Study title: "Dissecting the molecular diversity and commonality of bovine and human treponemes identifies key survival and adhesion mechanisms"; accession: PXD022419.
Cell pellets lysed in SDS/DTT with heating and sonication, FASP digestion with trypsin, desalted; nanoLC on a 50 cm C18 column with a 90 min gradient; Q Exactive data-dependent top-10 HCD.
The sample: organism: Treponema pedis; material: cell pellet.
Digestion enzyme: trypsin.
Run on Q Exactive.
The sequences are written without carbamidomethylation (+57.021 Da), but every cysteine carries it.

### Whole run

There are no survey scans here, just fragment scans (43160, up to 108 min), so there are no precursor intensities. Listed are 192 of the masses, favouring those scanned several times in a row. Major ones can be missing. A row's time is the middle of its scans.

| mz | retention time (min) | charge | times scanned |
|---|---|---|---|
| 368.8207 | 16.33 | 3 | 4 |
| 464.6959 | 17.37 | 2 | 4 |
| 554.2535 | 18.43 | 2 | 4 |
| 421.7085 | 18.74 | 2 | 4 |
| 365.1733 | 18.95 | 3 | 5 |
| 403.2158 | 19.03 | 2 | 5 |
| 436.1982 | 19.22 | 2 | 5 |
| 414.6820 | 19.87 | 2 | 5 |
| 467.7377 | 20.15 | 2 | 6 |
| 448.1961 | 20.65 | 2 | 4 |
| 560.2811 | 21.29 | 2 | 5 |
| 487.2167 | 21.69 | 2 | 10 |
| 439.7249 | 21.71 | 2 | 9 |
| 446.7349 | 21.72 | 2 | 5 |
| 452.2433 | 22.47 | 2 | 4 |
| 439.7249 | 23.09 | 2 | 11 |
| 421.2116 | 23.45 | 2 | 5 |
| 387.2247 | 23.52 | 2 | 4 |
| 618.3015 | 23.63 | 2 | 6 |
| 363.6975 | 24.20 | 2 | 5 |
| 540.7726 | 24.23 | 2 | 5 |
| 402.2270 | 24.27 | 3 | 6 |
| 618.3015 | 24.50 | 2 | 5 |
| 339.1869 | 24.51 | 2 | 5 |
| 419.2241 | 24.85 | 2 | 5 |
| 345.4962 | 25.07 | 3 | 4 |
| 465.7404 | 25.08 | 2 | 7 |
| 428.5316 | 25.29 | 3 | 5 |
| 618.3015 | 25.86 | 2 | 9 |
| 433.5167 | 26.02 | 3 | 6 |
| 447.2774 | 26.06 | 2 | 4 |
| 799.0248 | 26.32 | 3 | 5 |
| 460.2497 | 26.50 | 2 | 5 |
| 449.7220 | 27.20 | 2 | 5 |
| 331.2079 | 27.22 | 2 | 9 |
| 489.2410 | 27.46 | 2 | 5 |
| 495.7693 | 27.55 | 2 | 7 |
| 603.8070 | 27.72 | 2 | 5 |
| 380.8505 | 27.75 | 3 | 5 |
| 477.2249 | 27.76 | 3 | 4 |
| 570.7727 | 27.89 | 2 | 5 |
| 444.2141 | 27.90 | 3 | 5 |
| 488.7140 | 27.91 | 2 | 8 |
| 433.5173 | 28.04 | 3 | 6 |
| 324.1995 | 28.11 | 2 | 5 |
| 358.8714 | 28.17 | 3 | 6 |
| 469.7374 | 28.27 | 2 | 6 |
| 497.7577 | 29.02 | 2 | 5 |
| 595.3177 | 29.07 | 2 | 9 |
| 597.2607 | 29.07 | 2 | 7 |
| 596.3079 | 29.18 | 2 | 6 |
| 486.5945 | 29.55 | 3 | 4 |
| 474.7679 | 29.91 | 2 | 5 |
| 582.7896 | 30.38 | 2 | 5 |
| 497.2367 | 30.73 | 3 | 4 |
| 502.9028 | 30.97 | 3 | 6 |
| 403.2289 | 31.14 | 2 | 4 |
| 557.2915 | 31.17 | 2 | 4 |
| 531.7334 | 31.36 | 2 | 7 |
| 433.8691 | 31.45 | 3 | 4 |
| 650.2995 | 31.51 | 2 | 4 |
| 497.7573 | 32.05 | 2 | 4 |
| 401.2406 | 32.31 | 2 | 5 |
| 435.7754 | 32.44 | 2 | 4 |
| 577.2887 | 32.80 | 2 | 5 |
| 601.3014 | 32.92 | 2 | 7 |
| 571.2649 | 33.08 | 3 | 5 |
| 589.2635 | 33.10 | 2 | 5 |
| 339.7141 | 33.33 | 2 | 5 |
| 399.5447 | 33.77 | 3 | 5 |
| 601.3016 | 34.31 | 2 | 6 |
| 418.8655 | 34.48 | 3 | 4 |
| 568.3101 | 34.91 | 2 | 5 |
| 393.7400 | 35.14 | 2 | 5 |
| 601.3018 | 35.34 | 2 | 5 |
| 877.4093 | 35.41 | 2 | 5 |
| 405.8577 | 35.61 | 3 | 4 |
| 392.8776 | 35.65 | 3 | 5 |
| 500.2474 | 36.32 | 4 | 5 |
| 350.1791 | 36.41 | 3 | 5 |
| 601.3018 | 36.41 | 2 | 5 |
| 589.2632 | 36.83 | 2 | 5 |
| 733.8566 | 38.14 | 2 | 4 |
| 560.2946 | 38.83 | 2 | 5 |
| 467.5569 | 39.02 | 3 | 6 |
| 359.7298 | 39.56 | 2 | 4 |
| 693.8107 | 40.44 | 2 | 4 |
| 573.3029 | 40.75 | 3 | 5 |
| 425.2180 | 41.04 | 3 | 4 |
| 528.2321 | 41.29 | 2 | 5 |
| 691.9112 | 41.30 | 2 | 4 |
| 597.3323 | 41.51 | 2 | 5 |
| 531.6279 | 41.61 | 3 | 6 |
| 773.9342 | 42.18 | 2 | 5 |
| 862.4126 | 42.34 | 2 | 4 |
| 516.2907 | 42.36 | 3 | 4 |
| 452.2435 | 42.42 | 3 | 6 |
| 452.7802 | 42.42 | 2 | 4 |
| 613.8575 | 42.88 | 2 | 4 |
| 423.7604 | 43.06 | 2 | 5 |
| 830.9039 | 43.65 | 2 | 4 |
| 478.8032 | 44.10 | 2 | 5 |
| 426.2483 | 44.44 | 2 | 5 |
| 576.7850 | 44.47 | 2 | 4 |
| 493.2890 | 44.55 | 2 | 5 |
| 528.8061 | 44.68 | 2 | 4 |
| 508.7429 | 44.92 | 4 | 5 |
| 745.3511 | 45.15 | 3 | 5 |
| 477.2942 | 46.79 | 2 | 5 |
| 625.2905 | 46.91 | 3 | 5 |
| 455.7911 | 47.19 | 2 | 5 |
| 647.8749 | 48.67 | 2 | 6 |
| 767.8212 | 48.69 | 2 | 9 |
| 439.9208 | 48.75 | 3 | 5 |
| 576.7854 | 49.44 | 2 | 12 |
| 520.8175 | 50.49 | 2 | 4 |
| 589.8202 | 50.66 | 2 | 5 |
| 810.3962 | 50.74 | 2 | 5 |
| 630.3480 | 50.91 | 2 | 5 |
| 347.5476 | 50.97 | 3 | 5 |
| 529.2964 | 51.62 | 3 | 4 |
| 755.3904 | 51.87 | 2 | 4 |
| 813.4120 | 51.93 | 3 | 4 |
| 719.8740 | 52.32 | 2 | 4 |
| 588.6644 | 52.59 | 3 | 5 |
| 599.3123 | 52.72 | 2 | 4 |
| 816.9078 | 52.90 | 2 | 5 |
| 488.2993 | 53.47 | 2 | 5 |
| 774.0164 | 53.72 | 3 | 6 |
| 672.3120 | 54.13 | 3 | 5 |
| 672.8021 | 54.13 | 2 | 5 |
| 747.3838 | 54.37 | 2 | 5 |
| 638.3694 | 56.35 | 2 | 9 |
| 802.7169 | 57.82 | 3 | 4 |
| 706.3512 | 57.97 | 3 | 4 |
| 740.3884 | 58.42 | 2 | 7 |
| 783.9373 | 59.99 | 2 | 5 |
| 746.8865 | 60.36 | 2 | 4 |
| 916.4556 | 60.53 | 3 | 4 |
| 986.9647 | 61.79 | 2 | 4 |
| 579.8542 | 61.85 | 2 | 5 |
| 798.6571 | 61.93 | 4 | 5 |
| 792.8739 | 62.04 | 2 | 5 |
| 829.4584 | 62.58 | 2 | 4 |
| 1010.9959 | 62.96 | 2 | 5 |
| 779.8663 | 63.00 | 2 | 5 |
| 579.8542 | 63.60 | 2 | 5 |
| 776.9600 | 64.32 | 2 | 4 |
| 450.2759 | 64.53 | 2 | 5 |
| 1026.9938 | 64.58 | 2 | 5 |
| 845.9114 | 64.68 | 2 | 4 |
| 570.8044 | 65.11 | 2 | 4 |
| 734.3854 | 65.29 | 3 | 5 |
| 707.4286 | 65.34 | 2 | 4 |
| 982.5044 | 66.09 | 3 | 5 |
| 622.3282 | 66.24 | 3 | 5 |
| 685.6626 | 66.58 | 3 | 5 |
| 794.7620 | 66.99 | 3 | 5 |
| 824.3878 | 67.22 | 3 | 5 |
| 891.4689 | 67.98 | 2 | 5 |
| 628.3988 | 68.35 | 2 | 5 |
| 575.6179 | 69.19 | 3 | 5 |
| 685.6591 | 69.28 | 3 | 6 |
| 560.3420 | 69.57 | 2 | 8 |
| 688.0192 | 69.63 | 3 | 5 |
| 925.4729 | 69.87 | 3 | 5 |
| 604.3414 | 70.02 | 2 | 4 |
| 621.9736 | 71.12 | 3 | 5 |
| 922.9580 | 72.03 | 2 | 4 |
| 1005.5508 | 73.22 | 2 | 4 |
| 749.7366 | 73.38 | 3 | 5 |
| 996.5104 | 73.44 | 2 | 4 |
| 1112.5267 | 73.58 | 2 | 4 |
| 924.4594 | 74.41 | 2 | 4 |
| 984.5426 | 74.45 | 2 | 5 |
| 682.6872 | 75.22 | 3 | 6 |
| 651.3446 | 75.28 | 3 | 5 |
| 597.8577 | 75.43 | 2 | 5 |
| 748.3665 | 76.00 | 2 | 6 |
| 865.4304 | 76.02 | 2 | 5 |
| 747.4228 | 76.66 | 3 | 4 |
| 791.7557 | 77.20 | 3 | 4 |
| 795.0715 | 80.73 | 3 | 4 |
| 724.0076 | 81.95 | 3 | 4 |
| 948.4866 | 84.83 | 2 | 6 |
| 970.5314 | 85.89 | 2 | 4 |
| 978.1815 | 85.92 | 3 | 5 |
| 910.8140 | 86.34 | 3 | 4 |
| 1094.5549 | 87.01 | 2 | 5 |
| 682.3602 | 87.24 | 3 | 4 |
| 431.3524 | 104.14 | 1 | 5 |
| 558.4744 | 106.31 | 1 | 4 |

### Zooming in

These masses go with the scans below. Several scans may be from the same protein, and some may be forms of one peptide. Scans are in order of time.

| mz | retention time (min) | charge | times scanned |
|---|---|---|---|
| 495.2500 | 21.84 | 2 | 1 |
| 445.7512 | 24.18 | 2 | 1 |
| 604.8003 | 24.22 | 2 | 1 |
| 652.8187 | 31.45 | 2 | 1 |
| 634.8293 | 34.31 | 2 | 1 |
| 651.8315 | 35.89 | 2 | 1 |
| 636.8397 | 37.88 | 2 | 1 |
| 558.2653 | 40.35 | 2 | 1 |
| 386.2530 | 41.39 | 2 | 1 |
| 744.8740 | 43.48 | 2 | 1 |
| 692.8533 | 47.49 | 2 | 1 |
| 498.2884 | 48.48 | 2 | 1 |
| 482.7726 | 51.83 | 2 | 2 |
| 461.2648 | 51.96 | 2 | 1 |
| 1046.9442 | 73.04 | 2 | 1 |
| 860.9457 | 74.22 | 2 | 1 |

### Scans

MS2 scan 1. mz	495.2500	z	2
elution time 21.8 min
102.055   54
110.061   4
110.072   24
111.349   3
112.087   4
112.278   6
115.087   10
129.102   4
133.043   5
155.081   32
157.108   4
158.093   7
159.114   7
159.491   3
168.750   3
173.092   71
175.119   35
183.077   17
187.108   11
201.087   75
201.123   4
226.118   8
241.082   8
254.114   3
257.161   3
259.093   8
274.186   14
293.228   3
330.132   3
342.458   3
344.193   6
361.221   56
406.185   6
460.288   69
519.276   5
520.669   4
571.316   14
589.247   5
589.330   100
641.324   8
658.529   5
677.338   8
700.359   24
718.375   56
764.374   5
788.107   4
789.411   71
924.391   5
Fragment assignments:
175.119,y1 +R
274.186,y2 +V
361.221,y3 +S
460.288,y4 +V
589.330,y5 +E
718.375,y6 +E
789.411,y7 +A
201.087,b2 +EA
157.108,y1-H2O
158.093,y1-NH3
257.161,y2-NH3
344.193,y3-NH3
571.316,y5-H2O
700.359,y6-H2O
183.077,b2-H2O
254.114,b3-H2O
102.055,a1
173.092,a2
159.114,VS-CO internal
187.108,VS internal
241.082,EE-H2O internal
259.093,EE internal
330.132,AEE internal
112.087,imm. R-NH3
Ranked matches:
* EAAEEVSVR: 99%

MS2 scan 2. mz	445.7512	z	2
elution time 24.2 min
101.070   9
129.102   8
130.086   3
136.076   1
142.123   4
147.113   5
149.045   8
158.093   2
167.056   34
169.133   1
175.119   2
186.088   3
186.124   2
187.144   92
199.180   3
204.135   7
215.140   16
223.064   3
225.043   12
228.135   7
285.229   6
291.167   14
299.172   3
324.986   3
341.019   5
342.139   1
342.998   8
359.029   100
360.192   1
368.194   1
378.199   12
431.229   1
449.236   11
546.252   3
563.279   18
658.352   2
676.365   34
Fragment assignments:
147.113,y1 +K
204.135,y2 +G
291.167,y3 +S
378.199,y4 +S
449.236,y5 +A
563.279,y6 +N
676.365,y7 +L
215.140,b2 +TL
129.102,y1-H2O
130.086,y1-NH3
186.124,y2-H2O
360.192,y4-H2O
431.229,y5-H2O
546.252,y6-NH3
658.352,y7-H2O
187.144,a2
158.093,NA-CO internal
186.088,NA internal
228.135,LN internal
299.172,LNA internal
Ranked matches:
* TLLNASSGK: 99%

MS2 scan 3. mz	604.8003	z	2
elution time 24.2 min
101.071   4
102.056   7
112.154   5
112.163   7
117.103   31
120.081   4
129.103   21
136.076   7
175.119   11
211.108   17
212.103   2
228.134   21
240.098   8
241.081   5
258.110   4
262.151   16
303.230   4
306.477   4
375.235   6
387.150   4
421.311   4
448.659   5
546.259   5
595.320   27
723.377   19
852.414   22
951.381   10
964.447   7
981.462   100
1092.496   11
Fragment assignments:
175.119,y1 +R
262.151,y2 +S
375.235,y3 +I
595.320,y5 +GY
723.377,y6 +Q
852.414,y7 +E
981.462,y8 +E
228.134,b2 +VQ
1092.496,y9-NH3
546.259,y9-H2O(2+)
211.108,b2-NH3
240.098,QE-H2O internal
258.110,QE internal
387.150,QEE internal
101.071,imm. Q
102.056,imm. E
136.076,imm. Y
Ranked matches:
* VQEEQGYISR: 99%

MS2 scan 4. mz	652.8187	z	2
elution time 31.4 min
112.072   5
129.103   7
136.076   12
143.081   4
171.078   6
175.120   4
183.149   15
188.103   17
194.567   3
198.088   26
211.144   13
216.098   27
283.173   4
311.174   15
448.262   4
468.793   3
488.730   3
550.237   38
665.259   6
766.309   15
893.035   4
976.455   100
Fragment assignments:
175.120,y1 +R
550.237,y5
665.259,y6 +D
766.309,y7 +T
976.455,y9 +PL
488.730,y9(2+)
216.098,b2 +NT
198.088,b2-H2O
311.174,b3-H2O
188.103,a2
183.149,LP-CO internal
211.144,LP internal
Ranked matches:
* NTLPLTDSGCAR: 99%

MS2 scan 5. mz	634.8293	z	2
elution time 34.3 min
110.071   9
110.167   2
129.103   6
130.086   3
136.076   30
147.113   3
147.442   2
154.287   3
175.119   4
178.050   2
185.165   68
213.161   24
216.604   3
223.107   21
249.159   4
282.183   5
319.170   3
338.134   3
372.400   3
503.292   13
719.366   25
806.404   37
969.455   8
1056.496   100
Fragment assignments:
175.119,y1 +R
319.170,y3 +GS
503.292,y5 +LA
719.366,y7 +SE
806.404,y8 +S
969.455,y9 +Y
1056.496,y10 +S
213.161,b2 +LV
282.183,b3-H2O
185.165,a2
338.134,SYS internal
136.076,imm. Y
Ranked matches:
* LVSYSSELAGSR: 99%

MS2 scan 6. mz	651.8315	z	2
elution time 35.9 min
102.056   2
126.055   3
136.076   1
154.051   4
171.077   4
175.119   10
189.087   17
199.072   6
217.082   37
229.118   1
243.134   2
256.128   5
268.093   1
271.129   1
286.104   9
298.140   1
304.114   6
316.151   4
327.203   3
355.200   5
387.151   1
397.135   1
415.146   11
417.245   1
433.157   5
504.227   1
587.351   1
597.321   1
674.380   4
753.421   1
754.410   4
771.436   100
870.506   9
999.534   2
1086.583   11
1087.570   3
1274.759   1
Fragment assignments:
175.119,y1 +R
417.245,y3 +LE
587.351,y5 +AV
674.380,y6 +S
771.436,y7 +P
870.506,y8 +V
1086.583,y10 +SE
217.082,b2 +SE
304.114,b3 +S
433.157,b4 +E
753.421,y7-H2O
754.410,y7-NH3
199.072,b2-H2O
286.104,b3-H2O
415.146,b4-H2O
189.087,a2
229.118,EV internal
243.134,LE internal
256.128,PSA internal
298.140,SEV-H2O internal
316.151,SEV internal
355.200,VPSA internal
597.321,PSAVLE internal
102.056,imm. E
Ranked matches:
* SESEVPSAVLER: 99%

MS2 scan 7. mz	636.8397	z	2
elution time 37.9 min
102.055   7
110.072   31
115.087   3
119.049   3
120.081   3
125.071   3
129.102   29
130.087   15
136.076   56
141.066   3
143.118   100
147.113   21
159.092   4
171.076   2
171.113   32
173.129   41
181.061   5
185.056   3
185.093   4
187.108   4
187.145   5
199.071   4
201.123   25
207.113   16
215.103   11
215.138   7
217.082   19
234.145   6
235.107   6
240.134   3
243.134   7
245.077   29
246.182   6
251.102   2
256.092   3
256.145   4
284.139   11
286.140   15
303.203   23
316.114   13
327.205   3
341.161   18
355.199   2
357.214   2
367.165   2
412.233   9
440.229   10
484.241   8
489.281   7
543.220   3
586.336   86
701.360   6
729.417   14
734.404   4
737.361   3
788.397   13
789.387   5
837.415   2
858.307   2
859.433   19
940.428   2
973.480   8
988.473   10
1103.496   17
Fragment assignments:
147.113,y1 +K
246.182,y2 +V
729.417,y7
973.480,y9 +DE
201.123,b2 +SL
129.102,y1-H2O
130.087,y1-NH3
357.214,y3-H2O
173.129,a2
102.055,imm. E
Ranked matches:
* SLVDEPSAVEVK: 90%
Likely interfering peptide: AVDEASDPWGVK/2 at m/z 637.31, with b2 171.113, b3 286.140, y3 303.203, y4 489.281, y5 586.336, y6 701.360, y7 788.397, y8 859.433, y9 988.473, y10 1103.496

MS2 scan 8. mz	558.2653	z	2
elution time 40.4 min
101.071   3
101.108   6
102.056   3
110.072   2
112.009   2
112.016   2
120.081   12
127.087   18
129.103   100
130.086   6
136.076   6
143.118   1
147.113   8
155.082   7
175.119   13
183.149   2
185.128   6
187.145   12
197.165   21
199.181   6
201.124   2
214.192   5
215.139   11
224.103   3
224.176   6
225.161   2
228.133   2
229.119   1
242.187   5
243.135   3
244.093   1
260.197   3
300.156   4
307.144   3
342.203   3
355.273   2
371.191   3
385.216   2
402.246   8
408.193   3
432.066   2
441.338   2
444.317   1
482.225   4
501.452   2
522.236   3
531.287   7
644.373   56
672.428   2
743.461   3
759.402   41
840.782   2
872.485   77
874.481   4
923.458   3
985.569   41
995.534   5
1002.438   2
Fragment assignments:
147.113,y1 +K
307.144,y2 +C
408.193,y3 +T
522.236,y4 +N
1002.438,y8
243.135,b2 +IE
300.156,b3 +G
129.103,y1-H2O
130.086,y1-NH3
215.139,a2
101.108,imm. K
102.056,imm. E
120.081,imm. F
Ranked matches:
* IEGFFNTCK: 90%
Likely interfering peptide: KIIDLENIR/2 at m/z 557.34, with y1 175.119, b2 242.187, b3 355.273, y3 402.246, y4 531.287, y5 644.373, y6 759.402, y7 872.485, y8 985.569

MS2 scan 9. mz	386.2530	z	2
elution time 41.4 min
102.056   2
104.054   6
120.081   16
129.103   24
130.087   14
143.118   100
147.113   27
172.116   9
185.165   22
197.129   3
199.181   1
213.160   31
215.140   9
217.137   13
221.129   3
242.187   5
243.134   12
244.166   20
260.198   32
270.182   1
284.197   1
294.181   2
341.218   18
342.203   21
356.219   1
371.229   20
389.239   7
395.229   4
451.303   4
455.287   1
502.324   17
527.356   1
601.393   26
Fragment assignments:
147.113,y1 +K
260.198,y2 +L
389.239,y3 +E
502.324,y4 +L
601.393,y5 +V
270.182,b3 +GIV
129.103,y1-H2O
130.087,y1-NH3
371.229,y3-H2O
143.118,a2
242.187,a3
185.165,IV-CO internal
213.160,IV internal
215.140,LE-CO internal
243.134,LE internal
342.203,VLE internal
356.219,LEL internal
455.287,IVLE internal
102.056,imm. E
Ranked matches:
* GIVLELK: 98%

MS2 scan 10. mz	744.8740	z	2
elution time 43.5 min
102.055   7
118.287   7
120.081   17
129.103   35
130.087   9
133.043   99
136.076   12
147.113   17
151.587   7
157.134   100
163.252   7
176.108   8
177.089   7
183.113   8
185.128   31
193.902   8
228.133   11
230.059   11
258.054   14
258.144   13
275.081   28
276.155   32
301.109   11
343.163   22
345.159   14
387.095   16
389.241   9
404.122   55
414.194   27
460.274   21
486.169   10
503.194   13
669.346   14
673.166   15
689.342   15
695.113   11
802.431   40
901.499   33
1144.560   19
Fragment assignments:
147.113,y1 +K
276.155,y2 +E
389.241,y3 +I
460.274,y4 +A
689.342,y6 +ND
802.431,y7 +L
901.499,y8 +V
185.128,b2 +AI
345.159,b3 +C
129.103,y1-H2O
130.087,y1-NH3
258.144,y2-H2O
157.134,a2
228.133,LN internal
275.081,CN internal
343.163,NEV internal
404.122,CNE internal
503.194,CNEV internal
102.055,imm. E
133.043,imm. C(cam)
Ranked matches:
* AICNEVLNDAIEK: 99%

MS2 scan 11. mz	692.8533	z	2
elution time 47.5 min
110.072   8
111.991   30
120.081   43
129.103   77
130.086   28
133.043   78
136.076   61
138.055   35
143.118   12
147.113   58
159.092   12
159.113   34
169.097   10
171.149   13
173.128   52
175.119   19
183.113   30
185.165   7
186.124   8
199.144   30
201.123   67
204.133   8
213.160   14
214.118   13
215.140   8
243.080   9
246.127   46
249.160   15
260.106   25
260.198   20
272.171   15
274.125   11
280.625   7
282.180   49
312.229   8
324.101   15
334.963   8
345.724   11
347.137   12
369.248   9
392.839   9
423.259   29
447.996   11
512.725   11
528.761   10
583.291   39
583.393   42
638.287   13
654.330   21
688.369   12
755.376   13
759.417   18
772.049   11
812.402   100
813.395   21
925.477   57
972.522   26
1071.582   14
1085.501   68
Fragment assignments:
147.113,y1 +K
260.198,y2 +L
423.259,y3 +Y
583.291,y4 +C
654.330,y5 +A
755.376,y6 +T
812.402,y7 +G
925.477,y8 +L
1085.501,y9 +C
201.123,b2 +IS
129.103,y1-H2O
130.086,y1-NH3
183.113,b2-H2O
282.180,b3-H2O
173.128,a2
260.106,VC internal
324.101,CY internal
347.137,SVC internal
133.043,imm. C(cam)
136.076,imm. Y
Ranked matches:
* ISVCLGTACYLK: 99%

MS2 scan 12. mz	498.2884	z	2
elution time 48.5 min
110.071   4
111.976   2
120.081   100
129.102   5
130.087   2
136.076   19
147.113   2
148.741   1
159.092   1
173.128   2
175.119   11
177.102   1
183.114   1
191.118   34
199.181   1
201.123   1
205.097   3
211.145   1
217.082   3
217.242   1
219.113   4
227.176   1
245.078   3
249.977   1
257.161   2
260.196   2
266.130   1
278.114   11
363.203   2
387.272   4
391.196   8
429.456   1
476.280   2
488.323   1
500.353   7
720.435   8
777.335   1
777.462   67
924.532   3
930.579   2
Fragment assignments:
175.119,y1 +R
387.272,y3 +IV
500.353,y4 +L
720.435,y6 +GY
777.462,y7 +G
924.532,y8 +F
219.113,b2 +AF
257.161,y2-NH3
191.118,a2
177.102,FG-CO internal
199.181,LI-CO internal
205.097,FG internal
227.176,LI internal
278.114,GGY internal
391.196,GGYL internal
120.081,imm. F
136.076,imm. Y
Ranked matches:
* AFGGYLIVR: 99%

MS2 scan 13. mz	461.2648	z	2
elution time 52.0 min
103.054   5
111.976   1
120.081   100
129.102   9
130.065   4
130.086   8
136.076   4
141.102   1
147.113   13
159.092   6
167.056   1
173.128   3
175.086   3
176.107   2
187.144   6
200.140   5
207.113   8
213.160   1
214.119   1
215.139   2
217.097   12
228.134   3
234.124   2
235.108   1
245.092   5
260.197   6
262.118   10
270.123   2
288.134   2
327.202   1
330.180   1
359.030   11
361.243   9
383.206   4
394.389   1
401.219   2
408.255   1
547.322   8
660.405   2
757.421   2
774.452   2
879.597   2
Fragment assignments:
147.113,y1 +K
260.197,y2 +I
361.243,y3 +T
547.322,y4 +W
660.405,y5 +I
774.452,y6 +N
262.118,b2 +FN
129.102,y1-H2O
130.086,y1-NH3
757.421,y6-NH3
245.092,b2-NH3
234.124,a2
187.144,TI-CO internal
200.140,NI-CO internal
215.139,TI internal
228.134,NI internal
270.123,WT-H2O internal
288.134,WT internal
383.206,IWT-H2O internal
401.219,IWT internal
120.081,imm. F
159.092,imm. W
Ranked matches:
* FNIWTIK: 99%

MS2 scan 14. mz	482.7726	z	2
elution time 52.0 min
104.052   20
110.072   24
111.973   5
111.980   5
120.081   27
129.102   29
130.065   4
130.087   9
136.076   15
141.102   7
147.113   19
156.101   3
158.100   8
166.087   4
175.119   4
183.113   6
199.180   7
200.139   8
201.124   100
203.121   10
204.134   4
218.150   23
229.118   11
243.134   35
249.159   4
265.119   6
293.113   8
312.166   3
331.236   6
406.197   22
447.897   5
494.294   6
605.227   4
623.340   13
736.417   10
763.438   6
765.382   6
Fragment assignments:
147.113,y1 +K
218.150,y2 +A
331.236,y3 +I
494.294,y4 +Y
623.340,y5 +E
736.417,y6 +I
229.118,b2 +DL
129.102,y1-H2O
130.087,y1-NH3
200.139,y2-H2O
201.124,a2
243.134,IE internal
265.119,EY-CO internal
293.113,EY internal
406.197,IEY internal
136.076,imm. Y
Ranked matches:
* DLIEYIAK: 99%

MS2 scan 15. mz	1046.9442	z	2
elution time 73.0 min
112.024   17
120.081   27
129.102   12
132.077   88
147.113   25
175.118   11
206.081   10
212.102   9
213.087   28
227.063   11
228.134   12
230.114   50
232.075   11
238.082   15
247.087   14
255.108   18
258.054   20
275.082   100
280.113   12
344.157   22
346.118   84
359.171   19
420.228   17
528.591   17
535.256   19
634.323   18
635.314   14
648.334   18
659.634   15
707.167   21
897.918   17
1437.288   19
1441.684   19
Fragment assignments:
147.113,y1 +K
420.228,y3 +SW
535.256,y4 +D
648.334,y5 +I
275.082,b2 +NC
346.118,b3 +A
129.102,y1-H2O
258.054,b2-NH3
247.087,a2
228.134,LN internal
232.075,CA internal
120.081,imm. F
Ranked matches:
* NCACFSDELNSFIDSWK: 90%

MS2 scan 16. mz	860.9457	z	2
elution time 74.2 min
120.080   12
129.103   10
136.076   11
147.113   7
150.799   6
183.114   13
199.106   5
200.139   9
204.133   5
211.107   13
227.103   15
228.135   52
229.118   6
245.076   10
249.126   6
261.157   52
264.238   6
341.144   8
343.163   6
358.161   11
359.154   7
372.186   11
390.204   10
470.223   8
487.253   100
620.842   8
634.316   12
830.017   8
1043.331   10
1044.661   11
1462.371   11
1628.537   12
Fragment assignments:
147.113,y1 +K
261.157,y2 +N
390.204,y3 +E
487.253,y4 +P
634.316,y5 +F
228.135,b2 +LN
129.103,y1-H2O
372.186,y3-H2O
470.223,y4-NH3
211.107,b2-NH3
200.139,a2
227.103,PE internal
229.118,LD internal
245.076,DE internal
341.144,PEN internal
343.163,NLD internal
358.161,LDE internal
120.080,imm. F
Ranked matches:
* LNLDELEFLFPENK: 90%

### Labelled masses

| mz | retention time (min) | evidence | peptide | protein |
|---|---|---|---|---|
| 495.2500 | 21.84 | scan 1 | EAAEEVSVR | NADH dehydrogenase (Ubiquinone) 24 kDa subunit (S5ZLF9) |
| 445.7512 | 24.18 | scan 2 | TLLNASSGK | khpA |
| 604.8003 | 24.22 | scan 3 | VQEEQGYISR | NADH dehydrogenase (Ubiquinone) 24 kDa subunit (S5ZLF9) |
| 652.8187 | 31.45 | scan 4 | NTLPLTDSGCAR | endopeptidase La (S6A5A0) |
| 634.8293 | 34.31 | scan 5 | LVSYSSELAGSR | endopeptidase La (S6A5A0) |
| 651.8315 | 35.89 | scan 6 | SESEVPSAVLER | NADH dehydrogenase (Ubiquinone) 24 kDa subunit (S5ZLF9) |
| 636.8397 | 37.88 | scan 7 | SLVDEPSAVEVK | khpA |
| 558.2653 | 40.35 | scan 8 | IEGFFNTCK | endopeptidase La (S6A5A0) |
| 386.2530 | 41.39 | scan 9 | GIVLELK | khpA |
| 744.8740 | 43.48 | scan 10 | AICNEVLNDAIEK | endopeptidase La (S6A5A0) |
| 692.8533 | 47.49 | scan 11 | ISVCLGTACYLK | NADH dehydrogenase (Ubiquinone) 24 kDa subunit (S5ZLF9) |
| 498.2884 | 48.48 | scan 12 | AFGGYLIVR | endopeptidase La (S6A5A0) |
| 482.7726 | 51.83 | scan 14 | DLIEYIAK | khpA |
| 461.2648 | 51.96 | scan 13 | FNIWTIK | endopeptidase La (S6A5A0) |
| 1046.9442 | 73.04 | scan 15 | NCACFSDELNSFIDSWK | NADH dehydrogenase (Ubiquinone) 24 kDa subunit (S5ZLF9) |
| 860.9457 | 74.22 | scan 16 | LNLDELEFLFPENK | endopeptidase La (S6A5A0) |

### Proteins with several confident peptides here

- Scans 1, 3, 6, 11 and 15: 5 peptides of NADH dehydrogenase (Ubiquinone) 24 kDa subunit (TPE_0916, S5ZLF9, Treponema pedis). These scans cover residues 3-19, 32-50, 78-89 and 157-168 of its 168 residues.
- Scans 2, 7, 9 and 14: 4 peptides of RNA-binding protein KhpA (khpA, S6A223, Treponema pedis). These scans cover residues 4-23, 30-36 and 58-66 of its 77 residues.
- Scans 4, 5, 8, 10, 12, 13 and 16: 7 peptides of endopeptidase La (TPE_2714, S6A5A0, Treponema pedis). These scans cover residues 9-22, 376-384, 488-511, 539-551, 712-720 and 755-761 of its 800 residues.